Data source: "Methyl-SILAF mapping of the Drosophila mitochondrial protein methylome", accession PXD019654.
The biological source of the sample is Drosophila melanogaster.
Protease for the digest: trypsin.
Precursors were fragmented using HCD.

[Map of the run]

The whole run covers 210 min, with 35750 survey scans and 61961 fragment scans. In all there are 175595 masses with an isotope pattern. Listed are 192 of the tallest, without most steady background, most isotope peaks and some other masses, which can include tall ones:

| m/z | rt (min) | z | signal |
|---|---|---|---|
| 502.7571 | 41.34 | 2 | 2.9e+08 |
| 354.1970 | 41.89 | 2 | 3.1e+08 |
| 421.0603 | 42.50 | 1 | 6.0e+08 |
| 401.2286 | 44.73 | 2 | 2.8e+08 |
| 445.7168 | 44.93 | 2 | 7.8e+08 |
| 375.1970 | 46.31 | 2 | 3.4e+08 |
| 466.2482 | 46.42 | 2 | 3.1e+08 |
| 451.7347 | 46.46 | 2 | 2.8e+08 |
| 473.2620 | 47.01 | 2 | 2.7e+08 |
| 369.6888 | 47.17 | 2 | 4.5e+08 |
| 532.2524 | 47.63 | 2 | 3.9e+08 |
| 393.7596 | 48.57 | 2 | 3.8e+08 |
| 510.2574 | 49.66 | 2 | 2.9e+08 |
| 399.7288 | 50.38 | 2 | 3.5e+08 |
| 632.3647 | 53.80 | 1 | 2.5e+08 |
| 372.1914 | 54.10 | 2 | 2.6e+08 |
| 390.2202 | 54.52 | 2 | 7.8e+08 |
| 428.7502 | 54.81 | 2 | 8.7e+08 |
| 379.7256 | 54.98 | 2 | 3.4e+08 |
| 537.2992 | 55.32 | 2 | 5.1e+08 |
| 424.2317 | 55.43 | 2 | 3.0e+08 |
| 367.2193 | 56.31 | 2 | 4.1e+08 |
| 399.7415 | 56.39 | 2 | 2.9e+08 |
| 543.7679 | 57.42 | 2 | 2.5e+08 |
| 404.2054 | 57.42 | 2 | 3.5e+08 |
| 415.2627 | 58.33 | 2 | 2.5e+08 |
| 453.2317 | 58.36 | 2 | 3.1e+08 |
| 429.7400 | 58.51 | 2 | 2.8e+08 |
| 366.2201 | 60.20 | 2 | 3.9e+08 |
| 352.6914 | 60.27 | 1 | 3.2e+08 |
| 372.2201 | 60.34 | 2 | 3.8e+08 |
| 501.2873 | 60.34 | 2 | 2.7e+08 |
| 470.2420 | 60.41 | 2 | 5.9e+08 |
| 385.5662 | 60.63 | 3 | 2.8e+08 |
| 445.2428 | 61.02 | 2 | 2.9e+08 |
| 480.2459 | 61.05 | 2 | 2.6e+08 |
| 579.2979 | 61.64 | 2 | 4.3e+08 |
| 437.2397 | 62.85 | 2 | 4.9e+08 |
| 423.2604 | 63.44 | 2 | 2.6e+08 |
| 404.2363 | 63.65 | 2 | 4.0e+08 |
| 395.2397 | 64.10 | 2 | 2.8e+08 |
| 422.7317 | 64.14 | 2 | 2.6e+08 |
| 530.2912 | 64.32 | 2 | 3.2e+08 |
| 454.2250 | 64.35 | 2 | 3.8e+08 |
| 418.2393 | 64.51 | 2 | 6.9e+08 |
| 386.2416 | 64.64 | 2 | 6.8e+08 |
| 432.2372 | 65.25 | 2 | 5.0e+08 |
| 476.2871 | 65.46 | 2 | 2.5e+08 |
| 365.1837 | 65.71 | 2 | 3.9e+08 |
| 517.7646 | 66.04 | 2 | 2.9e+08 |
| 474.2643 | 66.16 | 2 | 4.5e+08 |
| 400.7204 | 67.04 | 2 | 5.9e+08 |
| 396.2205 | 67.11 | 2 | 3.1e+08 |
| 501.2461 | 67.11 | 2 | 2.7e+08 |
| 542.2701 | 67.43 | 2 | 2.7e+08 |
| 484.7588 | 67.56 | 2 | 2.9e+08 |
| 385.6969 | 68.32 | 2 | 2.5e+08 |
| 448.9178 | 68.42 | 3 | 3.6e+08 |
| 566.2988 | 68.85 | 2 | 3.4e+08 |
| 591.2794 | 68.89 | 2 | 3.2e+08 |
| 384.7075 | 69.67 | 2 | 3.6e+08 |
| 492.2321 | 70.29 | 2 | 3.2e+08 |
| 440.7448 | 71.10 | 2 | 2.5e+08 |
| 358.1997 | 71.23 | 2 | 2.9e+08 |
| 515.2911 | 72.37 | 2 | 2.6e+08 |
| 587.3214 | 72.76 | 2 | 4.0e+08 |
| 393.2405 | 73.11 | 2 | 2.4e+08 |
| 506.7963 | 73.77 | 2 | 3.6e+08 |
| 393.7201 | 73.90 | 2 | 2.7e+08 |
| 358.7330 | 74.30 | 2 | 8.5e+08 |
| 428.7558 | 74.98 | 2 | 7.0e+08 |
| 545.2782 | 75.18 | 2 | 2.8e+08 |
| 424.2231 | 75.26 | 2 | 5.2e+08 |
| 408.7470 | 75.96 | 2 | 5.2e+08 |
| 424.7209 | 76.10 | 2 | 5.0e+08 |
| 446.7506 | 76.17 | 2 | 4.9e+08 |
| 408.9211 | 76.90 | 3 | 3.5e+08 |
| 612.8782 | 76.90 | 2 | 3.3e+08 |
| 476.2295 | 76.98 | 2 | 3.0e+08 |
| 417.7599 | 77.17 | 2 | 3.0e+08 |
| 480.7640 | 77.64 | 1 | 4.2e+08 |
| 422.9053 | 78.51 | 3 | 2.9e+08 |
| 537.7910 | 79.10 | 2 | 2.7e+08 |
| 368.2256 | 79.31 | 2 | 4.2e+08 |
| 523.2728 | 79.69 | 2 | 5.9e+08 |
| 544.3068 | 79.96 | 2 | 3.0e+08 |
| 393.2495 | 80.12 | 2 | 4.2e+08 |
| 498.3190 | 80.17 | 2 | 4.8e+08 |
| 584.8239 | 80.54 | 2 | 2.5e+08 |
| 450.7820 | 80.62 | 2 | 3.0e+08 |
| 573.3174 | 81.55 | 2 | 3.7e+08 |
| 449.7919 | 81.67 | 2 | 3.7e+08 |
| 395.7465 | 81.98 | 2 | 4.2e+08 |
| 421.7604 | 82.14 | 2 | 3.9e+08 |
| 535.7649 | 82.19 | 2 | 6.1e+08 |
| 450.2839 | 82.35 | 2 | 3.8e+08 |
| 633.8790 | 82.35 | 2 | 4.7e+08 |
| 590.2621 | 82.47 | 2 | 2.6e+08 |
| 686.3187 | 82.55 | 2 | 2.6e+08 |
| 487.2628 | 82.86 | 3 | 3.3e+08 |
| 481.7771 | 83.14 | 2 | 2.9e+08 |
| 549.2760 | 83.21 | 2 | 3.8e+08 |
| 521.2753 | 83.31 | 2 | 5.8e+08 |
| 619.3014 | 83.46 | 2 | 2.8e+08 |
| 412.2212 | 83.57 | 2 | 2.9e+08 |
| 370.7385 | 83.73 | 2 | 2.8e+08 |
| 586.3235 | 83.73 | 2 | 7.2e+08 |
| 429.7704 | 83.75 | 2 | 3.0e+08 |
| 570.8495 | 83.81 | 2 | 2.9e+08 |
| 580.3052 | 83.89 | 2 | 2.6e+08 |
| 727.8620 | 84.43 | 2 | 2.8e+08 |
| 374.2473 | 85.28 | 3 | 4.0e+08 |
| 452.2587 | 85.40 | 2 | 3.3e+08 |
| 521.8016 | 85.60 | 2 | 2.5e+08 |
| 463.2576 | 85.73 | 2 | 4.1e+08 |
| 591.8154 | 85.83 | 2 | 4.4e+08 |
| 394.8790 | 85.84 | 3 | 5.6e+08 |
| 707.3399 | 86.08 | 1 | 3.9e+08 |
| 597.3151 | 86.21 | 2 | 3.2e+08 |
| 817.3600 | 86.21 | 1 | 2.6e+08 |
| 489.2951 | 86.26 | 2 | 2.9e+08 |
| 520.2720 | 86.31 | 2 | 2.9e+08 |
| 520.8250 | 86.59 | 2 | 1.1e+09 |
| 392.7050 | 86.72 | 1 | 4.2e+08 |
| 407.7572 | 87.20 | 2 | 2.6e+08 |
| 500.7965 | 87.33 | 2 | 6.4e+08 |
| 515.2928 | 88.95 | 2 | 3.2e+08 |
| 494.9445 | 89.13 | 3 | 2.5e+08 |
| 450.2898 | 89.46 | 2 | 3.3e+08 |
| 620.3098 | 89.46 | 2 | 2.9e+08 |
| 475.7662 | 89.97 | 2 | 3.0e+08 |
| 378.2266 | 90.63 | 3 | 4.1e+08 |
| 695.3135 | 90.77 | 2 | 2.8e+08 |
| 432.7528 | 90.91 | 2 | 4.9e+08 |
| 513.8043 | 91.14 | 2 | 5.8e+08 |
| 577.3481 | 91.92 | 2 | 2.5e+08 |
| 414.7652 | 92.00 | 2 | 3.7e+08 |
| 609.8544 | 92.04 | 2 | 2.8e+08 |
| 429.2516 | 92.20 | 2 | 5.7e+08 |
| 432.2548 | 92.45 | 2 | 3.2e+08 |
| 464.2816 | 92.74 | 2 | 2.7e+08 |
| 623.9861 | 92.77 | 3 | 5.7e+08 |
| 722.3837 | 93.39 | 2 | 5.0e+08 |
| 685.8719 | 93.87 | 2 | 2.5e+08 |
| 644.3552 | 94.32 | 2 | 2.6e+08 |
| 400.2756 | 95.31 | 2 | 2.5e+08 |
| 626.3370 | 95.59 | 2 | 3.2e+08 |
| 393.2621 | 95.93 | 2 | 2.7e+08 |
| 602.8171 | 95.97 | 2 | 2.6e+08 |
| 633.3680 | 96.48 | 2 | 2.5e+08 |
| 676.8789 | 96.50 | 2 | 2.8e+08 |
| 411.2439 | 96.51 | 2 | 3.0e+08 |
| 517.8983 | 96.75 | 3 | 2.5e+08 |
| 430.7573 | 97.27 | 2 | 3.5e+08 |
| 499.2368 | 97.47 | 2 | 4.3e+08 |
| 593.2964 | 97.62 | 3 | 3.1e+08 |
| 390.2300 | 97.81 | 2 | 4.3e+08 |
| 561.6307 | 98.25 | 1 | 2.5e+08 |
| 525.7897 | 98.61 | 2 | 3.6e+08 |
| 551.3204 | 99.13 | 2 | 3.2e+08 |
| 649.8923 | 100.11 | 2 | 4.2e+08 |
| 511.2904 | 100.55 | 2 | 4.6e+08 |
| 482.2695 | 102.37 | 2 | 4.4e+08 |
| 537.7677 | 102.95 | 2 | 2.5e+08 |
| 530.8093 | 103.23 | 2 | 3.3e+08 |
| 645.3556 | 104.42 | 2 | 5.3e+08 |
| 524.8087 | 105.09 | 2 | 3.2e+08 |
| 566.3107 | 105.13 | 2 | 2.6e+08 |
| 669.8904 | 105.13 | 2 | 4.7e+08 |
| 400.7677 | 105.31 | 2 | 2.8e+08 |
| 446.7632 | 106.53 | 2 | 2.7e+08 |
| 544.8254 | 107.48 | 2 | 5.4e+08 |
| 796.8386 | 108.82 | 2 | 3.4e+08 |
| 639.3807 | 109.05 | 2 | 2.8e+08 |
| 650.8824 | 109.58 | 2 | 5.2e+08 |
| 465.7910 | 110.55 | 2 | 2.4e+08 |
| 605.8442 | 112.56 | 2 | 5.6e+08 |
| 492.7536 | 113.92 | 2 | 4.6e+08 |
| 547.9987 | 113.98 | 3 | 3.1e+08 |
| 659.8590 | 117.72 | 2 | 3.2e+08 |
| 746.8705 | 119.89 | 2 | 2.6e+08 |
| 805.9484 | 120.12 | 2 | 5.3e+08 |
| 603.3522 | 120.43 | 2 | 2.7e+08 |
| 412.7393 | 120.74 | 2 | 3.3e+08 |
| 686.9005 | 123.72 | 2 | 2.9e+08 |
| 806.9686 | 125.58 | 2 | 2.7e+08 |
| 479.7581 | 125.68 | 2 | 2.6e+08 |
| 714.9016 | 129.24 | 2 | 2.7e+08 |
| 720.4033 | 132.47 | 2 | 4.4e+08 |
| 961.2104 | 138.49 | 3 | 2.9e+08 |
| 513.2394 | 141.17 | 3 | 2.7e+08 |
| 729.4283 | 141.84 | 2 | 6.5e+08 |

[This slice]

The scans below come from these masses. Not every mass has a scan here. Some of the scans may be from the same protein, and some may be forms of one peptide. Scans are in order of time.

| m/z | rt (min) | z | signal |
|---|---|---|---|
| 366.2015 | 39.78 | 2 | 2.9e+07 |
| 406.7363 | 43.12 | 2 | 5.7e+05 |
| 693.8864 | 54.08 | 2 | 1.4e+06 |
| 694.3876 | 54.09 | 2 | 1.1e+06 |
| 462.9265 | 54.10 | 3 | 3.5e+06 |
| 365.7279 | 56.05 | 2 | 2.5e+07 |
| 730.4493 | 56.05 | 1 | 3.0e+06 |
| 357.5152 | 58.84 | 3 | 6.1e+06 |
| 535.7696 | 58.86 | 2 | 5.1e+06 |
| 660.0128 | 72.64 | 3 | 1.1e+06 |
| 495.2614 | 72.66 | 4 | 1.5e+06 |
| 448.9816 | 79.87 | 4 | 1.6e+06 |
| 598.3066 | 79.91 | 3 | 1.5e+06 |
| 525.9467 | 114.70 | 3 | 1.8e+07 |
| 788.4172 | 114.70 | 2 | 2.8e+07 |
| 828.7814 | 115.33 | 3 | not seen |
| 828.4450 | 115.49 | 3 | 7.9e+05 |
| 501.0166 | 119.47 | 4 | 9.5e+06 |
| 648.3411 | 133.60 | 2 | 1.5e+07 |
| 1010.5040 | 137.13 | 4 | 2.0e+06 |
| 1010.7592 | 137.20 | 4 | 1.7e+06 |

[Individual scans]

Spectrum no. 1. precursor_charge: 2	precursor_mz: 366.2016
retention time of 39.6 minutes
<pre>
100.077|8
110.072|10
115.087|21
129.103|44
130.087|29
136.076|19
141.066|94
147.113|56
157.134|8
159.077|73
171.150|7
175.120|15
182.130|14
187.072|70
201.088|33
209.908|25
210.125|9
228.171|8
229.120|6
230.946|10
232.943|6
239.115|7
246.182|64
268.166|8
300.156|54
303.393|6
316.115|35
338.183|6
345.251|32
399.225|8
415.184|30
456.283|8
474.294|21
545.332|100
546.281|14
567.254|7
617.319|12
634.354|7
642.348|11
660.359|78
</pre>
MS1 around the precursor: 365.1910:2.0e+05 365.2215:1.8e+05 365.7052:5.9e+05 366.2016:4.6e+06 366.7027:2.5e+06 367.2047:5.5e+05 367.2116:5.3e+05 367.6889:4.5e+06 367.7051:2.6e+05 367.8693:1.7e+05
Shortlist:
1) ADAEVVK (very strong, 99%)
Marked peaks:
129.103  y1-H2O
130.087  y1-NH3
147.113  y1
159.077  a2
187.072  b2
201.088  internal AE
228.171  y2-H2O
229.120  internal EV
246.182  y2
300.156  internal AEV
316.115  internal DAE
345.251  y3
399.225  internal AEVV
415.184  internal DAEV
456.283  y4-H2O
474.294  y4
545.332  y5
642.348  y6-H2O
660.359  y6

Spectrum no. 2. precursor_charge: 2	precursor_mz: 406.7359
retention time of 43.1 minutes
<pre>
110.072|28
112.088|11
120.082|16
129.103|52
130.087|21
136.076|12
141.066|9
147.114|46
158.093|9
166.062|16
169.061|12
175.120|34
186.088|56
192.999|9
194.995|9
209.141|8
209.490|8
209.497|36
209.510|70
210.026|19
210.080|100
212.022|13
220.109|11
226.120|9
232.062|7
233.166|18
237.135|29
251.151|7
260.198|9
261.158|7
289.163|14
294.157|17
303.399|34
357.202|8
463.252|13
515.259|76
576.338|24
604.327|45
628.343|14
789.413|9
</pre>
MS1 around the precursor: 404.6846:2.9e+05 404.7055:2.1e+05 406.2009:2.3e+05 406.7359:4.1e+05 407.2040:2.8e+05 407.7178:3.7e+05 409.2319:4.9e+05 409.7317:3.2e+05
Shortlist:
1) VHITTNK (very strong, 99%)
Marked peaks:
110.072  Imm-H
129.103  y1-H2O
130.087  y1-NH3
147.114  y1
209.141  a2
237.135  b2
261.158  y2
357.202  y6++
463.252  y4
576.338  y5

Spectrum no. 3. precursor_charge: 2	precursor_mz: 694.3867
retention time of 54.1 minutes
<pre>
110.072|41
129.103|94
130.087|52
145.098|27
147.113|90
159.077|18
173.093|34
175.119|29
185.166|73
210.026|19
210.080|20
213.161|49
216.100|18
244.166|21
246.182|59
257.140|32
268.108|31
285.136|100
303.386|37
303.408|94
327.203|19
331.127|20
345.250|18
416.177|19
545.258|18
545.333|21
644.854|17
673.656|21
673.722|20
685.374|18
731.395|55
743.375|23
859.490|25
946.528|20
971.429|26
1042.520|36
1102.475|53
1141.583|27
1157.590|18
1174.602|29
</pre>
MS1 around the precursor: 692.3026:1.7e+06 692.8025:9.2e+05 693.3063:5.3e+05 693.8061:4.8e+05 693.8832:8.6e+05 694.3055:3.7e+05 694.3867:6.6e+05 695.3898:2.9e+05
Shortlist:
1) VLNNSKADAEVVK picked at isotope +1 (very strong, 99%)
Marked peaks:
129.103  y1-H2O
130.087  y1-NH3
147.113  y1
185.166  a2
213.161  b2
246.182  y2
327.203  b3
345.250  y3
545.333  y5
685.374  precursor-NH3++
731.395  y7
859.490  y8
946.528  y9
1042.520  b10
1141.583  b11
1157.590  y11-NH3
1174.602  y11

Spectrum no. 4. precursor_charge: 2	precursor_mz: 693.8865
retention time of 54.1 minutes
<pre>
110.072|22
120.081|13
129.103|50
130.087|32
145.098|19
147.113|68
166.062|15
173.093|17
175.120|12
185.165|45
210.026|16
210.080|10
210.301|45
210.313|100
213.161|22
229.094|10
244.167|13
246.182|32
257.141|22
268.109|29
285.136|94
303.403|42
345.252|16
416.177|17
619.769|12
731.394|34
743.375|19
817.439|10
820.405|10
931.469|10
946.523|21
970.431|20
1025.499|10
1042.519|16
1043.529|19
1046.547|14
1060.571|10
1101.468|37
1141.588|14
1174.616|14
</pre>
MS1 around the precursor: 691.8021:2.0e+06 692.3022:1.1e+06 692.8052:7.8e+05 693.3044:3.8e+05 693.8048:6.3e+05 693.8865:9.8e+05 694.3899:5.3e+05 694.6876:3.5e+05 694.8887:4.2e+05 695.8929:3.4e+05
Against scan 1, the neutral mass is about 655.37 Da heavier. Recurring here: scan 1's y1, y2 and y3.
Shortlist:
1) VLNNSKADAEVVK (very strong, 99%)
Marked peaks:
129.103  y1-H2O
130.087  y1-NH3
147.113  y1
185.165  a2
213.161  b2
246.182  y2
345.252  y3
731.394  y7
946.523  y9
1025.499  b10-NH3
1042.519  b10
1043.529  b10 13C
1060.571  y10
1141.588  b11
1174.616  y11

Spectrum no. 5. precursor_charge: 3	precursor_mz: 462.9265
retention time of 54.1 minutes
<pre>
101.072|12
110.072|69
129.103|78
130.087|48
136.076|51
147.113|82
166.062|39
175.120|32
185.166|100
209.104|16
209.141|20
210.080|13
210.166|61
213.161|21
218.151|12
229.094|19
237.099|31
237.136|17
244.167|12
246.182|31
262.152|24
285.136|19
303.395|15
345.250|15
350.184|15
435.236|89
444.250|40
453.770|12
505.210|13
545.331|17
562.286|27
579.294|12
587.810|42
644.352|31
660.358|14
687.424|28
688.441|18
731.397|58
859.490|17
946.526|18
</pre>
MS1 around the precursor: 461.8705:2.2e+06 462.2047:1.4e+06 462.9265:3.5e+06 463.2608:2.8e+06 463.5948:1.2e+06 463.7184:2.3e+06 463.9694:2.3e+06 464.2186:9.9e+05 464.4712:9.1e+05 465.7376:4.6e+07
Same neutral mass as scan 4, at another charge and at about the same time. Shared peaks include that scan's b2, y1, y2, y3, y7 and y9.
Shortlist:
1) VLNNSKADAEVVK (very strong, 99%)
Marked peaks:
129.103  y1-H2O
130.087  y1-NH3
147.113  y1
185.166  a2
213.161  b2
229.094  internal NN
246.182  y2
345.250  y3
545.331  y5
579.294  y11-NH3++
587.810  y11++
644.352  y12++
660.358  y6
731.397  y7
859.490  y8
946.526  y9

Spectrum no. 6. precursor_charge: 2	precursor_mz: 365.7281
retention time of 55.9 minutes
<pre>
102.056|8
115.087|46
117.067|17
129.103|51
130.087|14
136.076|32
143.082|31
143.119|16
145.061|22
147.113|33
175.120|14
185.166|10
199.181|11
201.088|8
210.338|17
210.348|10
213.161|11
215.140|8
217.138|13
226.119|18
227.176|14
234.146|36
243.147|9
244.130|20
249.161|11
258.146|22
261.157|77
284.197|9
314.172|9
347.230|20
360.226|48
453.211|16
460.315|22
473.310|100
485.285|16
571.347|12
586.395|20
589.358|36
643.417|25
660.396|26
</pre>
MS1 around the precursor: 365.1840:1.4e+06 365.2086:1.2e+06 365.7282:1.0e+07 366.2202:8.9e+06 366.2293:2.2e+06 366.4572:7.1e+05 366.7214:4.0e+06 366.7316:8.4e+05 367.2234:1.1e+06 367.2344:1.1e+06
Shortlist:
1) SGILVNK (very strong, 99%)
Marked peaks:
117.067  a2
129.103  y1-H2O
130.087  y1-NH3
145.061  b2
147.113  y1
185.166  internal LV-CO
199.181  internal IL-CO
213.161  internal LV
227.176  internal IL
243.147  y2-H2O
244.130  y2-NH3
258.146  b3
261.157  y2
284.197  internal GIL
360.226  y3
473.310  y4
586.395  y5
643.417  y6
Further peaks fit a co-eluting peptide: AAELLSK (2+), giving b2 143.082, y2 234.146, y3 347.230, y4 460.315, y5 589.358, y6 660.396

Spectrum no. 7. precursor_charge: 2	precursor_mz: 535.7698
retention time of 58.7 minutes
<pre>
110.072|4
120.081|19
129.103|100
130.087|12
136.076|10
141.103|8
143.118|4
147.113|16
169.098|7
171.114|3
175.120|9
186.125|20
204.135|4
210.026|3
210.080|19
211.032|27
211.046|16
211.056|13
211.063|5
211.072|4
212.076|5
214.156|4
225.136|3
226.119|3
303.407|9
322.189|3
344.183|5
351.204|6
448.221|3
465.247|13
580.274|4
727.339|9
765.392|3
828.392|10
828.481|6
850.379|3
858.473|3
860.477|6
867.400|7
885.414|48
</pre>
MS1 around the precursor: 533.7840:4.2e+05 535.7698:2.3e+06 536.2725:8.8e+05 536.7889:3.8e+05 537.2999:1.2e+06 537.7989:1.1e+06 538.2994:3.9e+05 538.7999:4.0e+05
Shortlist:
1) GKGTFDNGFK (very strong, 99%)
Marked peaks:
120.081  Imm-F
129.103  y1-H2O
130.087  y1-NH3
147.113  y1
169.098  b2-NH3
186.125  b2
225.136  b3-H2O
226.119  b3-NH3
351.204  y3
448.221  y4-NH3
465.247  y4
580.274  y5
727.339  y6
828.392  y7
867.400  y8-H2O
885.414  y8

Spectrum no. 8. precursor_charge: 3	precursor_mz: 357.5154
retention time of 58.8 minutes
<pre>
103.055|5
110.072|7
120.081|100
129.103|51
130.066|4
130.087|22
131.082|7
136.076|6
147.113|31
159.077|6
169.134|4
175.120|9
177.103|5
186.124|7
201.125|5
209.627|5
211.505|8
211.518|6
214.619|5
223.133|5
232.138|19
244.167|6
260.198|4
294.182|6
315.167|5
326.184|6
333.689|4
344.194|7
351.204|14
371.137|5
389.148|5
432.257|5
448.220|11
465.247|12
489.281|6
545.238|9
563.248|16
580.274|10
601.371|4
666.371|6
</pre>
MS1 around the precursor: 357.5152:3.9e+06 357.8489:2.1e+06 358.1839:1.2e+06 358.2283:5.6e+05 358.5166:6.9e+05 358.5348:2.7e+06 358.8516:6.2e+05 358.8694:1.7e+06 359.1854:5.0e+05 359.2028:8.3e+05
Same neutral mass as scan 7, in a different charge state and at about the same time. Shared peaks include scan 7's b2, y1, y3, y4 and y5.
Shortlist:
1) GKGTFDNGFK (very strong, 99%)
Marked peaks:
120.081  Imm-F
129.103  y1-H2O
130.087  y1-NH3
131.082  internal GT-CO
147.113  y1
159.077  internal GT
186.124  b2
294.182  y2
326.184  b4-H2O
344.194  b4
351.204  y3
448.220  y4-NH3
465.247  y4
563.248  y5-NH3
580.274  y5

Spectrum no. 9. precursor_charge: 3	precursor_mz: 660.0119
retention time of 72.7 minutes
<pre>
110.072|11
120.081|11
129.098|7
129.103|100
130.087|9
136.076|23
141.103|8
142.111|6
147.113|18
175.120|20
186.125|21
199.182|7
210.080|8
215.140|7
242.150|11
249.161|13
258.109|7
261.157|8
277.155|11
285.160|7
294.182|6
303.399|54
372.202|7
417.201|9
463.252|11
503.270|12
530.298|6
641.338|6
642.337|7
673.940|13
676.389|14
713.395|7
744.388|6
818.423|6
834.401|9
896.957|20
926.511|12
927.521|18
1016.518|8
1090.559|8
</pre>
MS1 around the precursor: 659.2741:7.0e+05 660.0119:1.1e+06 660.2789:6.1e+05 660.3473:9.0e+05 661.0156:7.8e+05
Against scan 2, this peptide measures about 1165.56 Da heavier. Recurring here: that scan's y1, y2 and y4.
Shortlist:
1) GKGTFDNGFKGGVHITTNK (strong, 90%)
Marked peaks:
110.072  Imm-H
120.081  Imm-F
129.103  y1-H2O
130.087  y1-NH3
147.113  y1
186.125  b2
261.157  y2
463.252  y4
713.395  y6
744.388  y14++
896.957  y17++
926.511  y9

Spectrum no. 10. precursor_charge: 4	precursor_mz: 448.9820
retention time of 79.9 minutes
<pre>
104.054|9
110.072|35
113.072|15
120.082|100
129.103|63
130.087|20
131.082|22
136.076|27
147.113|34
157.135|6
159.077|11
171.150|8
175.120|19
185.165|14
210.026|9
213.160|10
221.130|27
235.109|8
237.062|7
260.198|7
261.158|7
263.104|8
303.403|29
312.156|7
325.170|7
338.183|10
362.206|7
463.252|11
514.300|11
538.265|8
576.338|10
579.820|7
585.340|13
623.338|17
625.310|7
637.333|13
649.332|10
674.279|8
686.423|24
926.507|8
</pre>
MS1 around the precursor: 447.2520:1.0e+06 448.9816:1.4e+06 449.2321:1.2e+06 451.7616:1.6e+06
Relative to scan 9, the neutral mass is about 185.11 Da lighter. The peaks in common include scan 9's y1, y2, y4 and y9.
Shortlist:
1) GTFDNGFKGGVHITTNK (strong, 90%)
Marked peaks:
110.072  Imm-H
120.082  Imm-F
129.103  y1-H2O
130.087  y1-NH3
131.082  y2++
147.113  y1
159.077  b2
261.158  y2
362.206  y3
463.252  y4
576.338  y5
926.507  y9

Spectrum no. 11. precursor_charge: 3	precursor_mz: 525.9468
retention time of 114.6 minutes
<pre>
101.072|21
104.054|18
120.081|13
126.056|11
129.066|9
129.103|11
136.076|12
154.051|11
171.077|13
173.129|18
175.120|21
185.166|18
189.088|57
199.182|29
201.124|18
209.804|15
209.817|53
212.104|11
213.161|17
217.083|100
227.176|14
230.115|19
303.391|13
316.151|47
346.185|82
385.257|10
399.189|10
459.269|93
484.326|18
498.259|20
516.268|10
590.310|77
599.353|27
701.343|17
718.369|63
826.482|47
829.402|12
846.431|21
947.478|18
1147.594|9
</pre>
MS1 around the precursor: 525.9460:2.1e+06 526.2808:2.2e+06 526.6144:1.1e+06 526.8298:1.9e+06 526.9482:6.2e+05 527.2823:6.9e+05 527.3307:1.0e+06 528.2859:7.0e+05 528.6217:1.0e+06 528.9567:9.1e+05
Shortlist:
1) SEVLSLTQQMIGNR (very strong, 99%)
Marked peaks:
101.072  Imm-Q
104.054  Imm-M
173.129  internal LS-CO
175.120  y1
185.166  internal VL-CO
189.088  a2
201.124  internal LS
212.104  internal TQ-H2O
213.161  internal VL
217.083  b2
230.115  internal TQ
316.151  b3
346.185  y3
459.269  y4
498.259  b5-H2O
516.268  b5
590.310  y5
701.343  y6-NH3
718.369  y6
829.402  y7-NH3
846.431  y7
947.478  y8
1147.594  y10
Further peaks fit a co-eluting peptide: LLNIDVPLR (2+), giving b2 227.176, y3 385.257, y4 484.326, y5 599.353, y7 826.482

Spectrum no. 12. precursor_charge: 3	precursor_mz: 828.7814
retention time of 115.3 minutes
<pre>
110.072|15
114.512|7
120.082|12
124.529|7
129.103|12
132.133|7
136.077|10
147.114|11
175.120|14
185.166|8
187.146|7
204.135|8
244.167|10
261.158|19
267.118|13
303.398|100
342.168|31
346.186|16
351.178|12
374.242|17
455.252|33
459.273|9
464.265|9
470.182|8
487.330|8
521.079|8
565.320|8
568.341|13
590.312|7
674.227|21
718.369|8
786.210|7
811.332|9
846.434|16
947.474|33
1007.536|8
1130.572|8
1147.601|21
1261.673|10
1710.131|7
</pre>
Shortlist:
1) GGVHITTNKSEVLSLTQQMIGNR picked at isotope +1 (very strong, 98%)
Marked peaks:
110.072  Imm-H
175.120  y1
346.186  y3
351.178  b4
459.273  y4
464.265  b5
565.320  b6
590.312  y5
718.369  y6
846.434  y7
947.474  y8
1130.572  y10-NH3
1147.601  y10

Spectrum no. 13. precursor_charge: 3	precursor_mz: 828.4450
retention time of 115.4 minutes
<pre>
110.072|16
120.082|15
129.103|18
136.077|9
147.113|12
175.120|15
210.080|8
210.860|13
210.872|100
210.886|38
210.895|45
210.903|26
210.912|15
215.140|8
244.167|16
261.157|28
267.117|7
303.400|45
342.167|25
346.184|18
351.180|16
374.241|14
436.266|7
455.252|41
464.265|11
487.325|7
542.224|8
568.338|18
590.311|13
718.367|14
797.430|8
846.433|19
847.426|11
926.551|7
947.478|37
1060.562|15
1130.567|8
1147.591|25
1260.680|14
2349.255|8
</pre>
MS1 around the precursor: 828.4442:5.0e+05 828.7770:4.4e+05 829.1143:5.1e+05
Compared with scan 11, this peptide measures about 907.49 Da heavier. The peaks in common include that scan's y1, y3, y5, y6, y7, y8 and y10.
Shortlist:
1) GGVHITTNKSEVLSLTQQMIGNR (very strong, 99%)
Marked peaks:
110.072  Imm-H
175.120  y1
346.184  y3
351.180  b4
436.266  a5
464.265  b5
590.311  y5
718.367  y6
846.433  y7
947.478  y8
1060.562  y9
1130.567  y10-NH3
1147.591  y10
1260.680  y11

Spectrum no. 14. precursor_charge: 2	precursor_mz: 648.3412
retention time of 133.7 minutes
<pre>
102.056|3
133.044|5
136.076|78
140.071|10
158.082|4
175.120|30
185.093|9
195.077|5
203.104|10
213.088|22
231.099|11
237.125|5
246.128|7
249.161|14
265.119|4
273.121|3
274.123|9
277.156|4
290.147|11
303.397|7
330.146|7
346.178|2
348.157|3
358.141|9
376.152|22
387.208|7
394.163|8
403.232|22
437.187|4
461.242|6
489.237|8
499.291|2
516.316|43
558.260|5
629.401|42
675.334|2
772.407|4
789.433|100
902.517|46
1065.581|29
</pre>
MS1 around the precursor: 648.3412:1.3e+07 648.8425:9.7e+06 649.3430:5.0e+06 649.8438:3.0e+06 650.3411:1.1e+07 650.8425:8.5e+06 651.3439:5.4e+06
Shortlist:
1) ETYLC(cam)ILLDR (very strong, 99%)
Marked peaks:
102.056  a1
133.044  Imm-C(cam)
136.076  Imm-Y
175.120  y1
203.104  a2
213.088  b2-H2O
231.099  b2
237.125  internal TY-CO
246.128  internal LC(cam)-CO
249.161  internal YL-CO
265.119  internal TY
273.121  y2-NH3
274.123  internal LC(cam)
277.156  internal YL
290.147  y2
376.152  b3-H2O
387.208  internal LC(cam)I
394.163  b3
403.232  y3
437.187  internal YLC(cam)
489.237  b4-H2O
499.291  y4-NH3
516.316  y4
629.401  y5
772.407  y6-NH3
789.433  y6
902.517  y7
1065.581  y8

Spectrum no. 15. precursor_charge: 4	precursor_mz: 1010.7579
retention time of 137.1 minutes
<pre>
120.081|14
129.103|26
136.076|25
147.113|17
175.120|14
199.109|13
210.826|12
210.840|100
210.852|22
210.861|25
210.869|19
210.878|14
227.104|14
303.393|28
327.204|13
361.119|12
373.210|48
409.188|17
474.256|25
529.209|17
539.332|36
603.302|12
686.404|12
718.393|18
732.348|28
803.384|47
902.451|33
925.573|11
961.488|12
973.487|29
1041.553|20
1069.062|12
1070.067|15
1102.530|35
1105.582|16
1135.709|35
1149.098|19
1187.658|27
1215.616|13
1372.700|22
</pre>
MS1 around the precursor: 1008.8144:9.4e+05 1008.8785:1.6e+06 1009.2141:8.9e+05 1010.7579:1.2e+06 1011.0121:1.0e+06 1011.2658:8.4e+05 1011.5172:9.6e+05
Shortlist:
1) ETYLC(cam)ILLDREHNGPVLIASPAGGMDIEAVAEETPEK picked at isotope +2 (strong, 85%)
2) other (very weak, 15%)
Marked peaks:
129.103  y1-H2O
136.076  Imm-Y
147.113  y1
361.119  internal GGMD
373.210  y3
474.256  y4
529.209  internal PAGGMD
603.302  y5
732.348  y6
803.384  y7
902.451  y8
973.487  y9
1069.062  b18++
1102.530  y10
1215.616  y11

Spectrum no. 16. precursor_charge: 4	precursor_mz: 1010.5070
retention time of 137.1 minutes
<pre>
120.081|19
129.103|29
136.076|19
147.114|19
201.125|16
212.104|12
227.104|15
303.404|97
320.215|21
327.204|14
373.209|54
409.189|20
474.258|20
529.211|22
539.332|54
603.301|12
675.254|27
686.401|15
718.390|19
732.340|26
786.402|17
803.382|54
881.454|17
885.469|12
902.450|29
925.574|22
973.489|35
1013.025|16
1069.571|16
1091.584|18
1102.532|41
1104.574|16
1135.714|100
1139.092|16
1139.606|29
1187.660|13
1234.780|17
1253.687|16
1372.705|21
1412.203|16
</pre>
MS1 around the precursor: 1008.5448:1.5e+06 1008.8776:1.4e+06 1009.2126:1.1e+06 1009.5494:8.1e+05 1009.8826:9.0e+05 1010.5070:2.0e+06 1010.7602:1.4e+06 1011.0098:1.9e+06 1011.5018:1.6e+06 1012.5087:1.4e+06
Shortlist:
1) ETYLC(cam)ILLDREHNGPVLIASPAGGMDIEAVAEETPEK picked at isotope +1 (moderate, 70%)
2) ETYLC(cam)ILLDREHN(deam)GPVLIASPAGGMDIEAVAEETPEK (very weak, 20%)
Marked peaks under the best match:
129.103  y1-H2O
136.076  Imm-Y
147.114  y1
373.209  y3
474.258  y4
529.211  internal PAGGMD
603.301  y5
732.340  y6
803.382  y7
902.450  y8
973.489  y9
1102.532  y10
1104.574  b19++
1139.092  b20-H2O++
1412.203  b26++

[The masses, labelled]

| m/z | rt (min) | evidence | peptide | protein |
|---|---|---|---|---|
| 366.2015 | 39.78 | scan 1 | ADAEVVK | ScsbetaG |
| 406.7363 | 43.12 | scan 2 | VHITTNK | ScsbetaG |
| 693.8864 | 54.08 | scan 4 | VLNNSKADAEVVK | ScsbetaG |
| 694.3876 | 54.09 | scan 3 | VLNNSKADAEVVK picked at isotope +1 | ScsbetaG |
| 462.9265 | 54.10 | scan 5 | VLNNSKADAEVVK | ScsbetaG |
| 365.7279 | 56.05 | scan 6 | SGILVNK | ScsbetaG |
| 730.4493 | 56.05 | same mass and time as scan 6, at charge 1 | SGILVNK | ScsbetaG |
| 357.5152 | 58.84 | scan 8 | GKGTFDNGFK | ScsbetaG |
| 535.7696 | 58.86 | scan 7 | GKGTFDNGFK | ScsbetaG |
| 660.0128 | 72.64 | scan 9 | GKGTFDNGFKGGVHITTNK | ScsbetaG |
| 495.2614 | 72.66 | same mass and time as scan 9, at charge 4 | GKGTFDNGFKGGVHITTNK | ScsbetaG |
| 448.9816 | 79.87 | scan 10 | GTFDNGFKGGVHITTNK | ScsbetaG |
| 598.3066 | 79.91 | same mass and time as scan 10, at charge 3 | GTFDNGFKGGVHITTNK | ScsbetaG |
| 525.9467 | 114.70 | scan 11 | SEVLSLTQQMIGNR | ScsbetaG |
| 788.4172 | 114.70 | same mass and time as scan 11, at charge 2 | SEVLSLTQQMIGNR | ScsbetaG |
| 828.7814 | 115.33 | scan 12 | GGVHITTNKSEVLSLTQQMIGNR picked at isotope +1 | ScsbetaG |
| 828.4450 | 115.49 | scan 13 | GGVHITTNKSEVLSLTQQMIGNR | ScsbetaG |
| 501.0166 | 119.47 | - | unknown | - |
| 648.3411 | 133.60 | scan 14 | ETYLC(cam)ILLDR | ScsbetaG |
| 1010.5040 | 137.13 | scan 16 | ETYLC(cam)ILLDREHNGPVLIASPAGGMDIEAVAEETPEK picked at isotope +1 (uncertain) | ScsbetaG |
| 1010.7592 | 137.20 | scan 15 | ETYLC(cam)ILLDREHNGPVLIASPAGGMDIEAVAEETPEK picked at isotope +2 | ScsbetaG |

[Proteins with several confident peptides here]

- Scans 1, 2, 3, 4, 5, 6, 7, 8, 9, 10, 11, 12, 13, 14, 15 and 16: 11 peptides of Succinate--CoA ligase [GDP-forming] subunit beta, mitochondrial (ScsbetaG, Q9V470). These scans cover residues 46-58, 77-109, 118-124 and 136-172 of its 416 residues.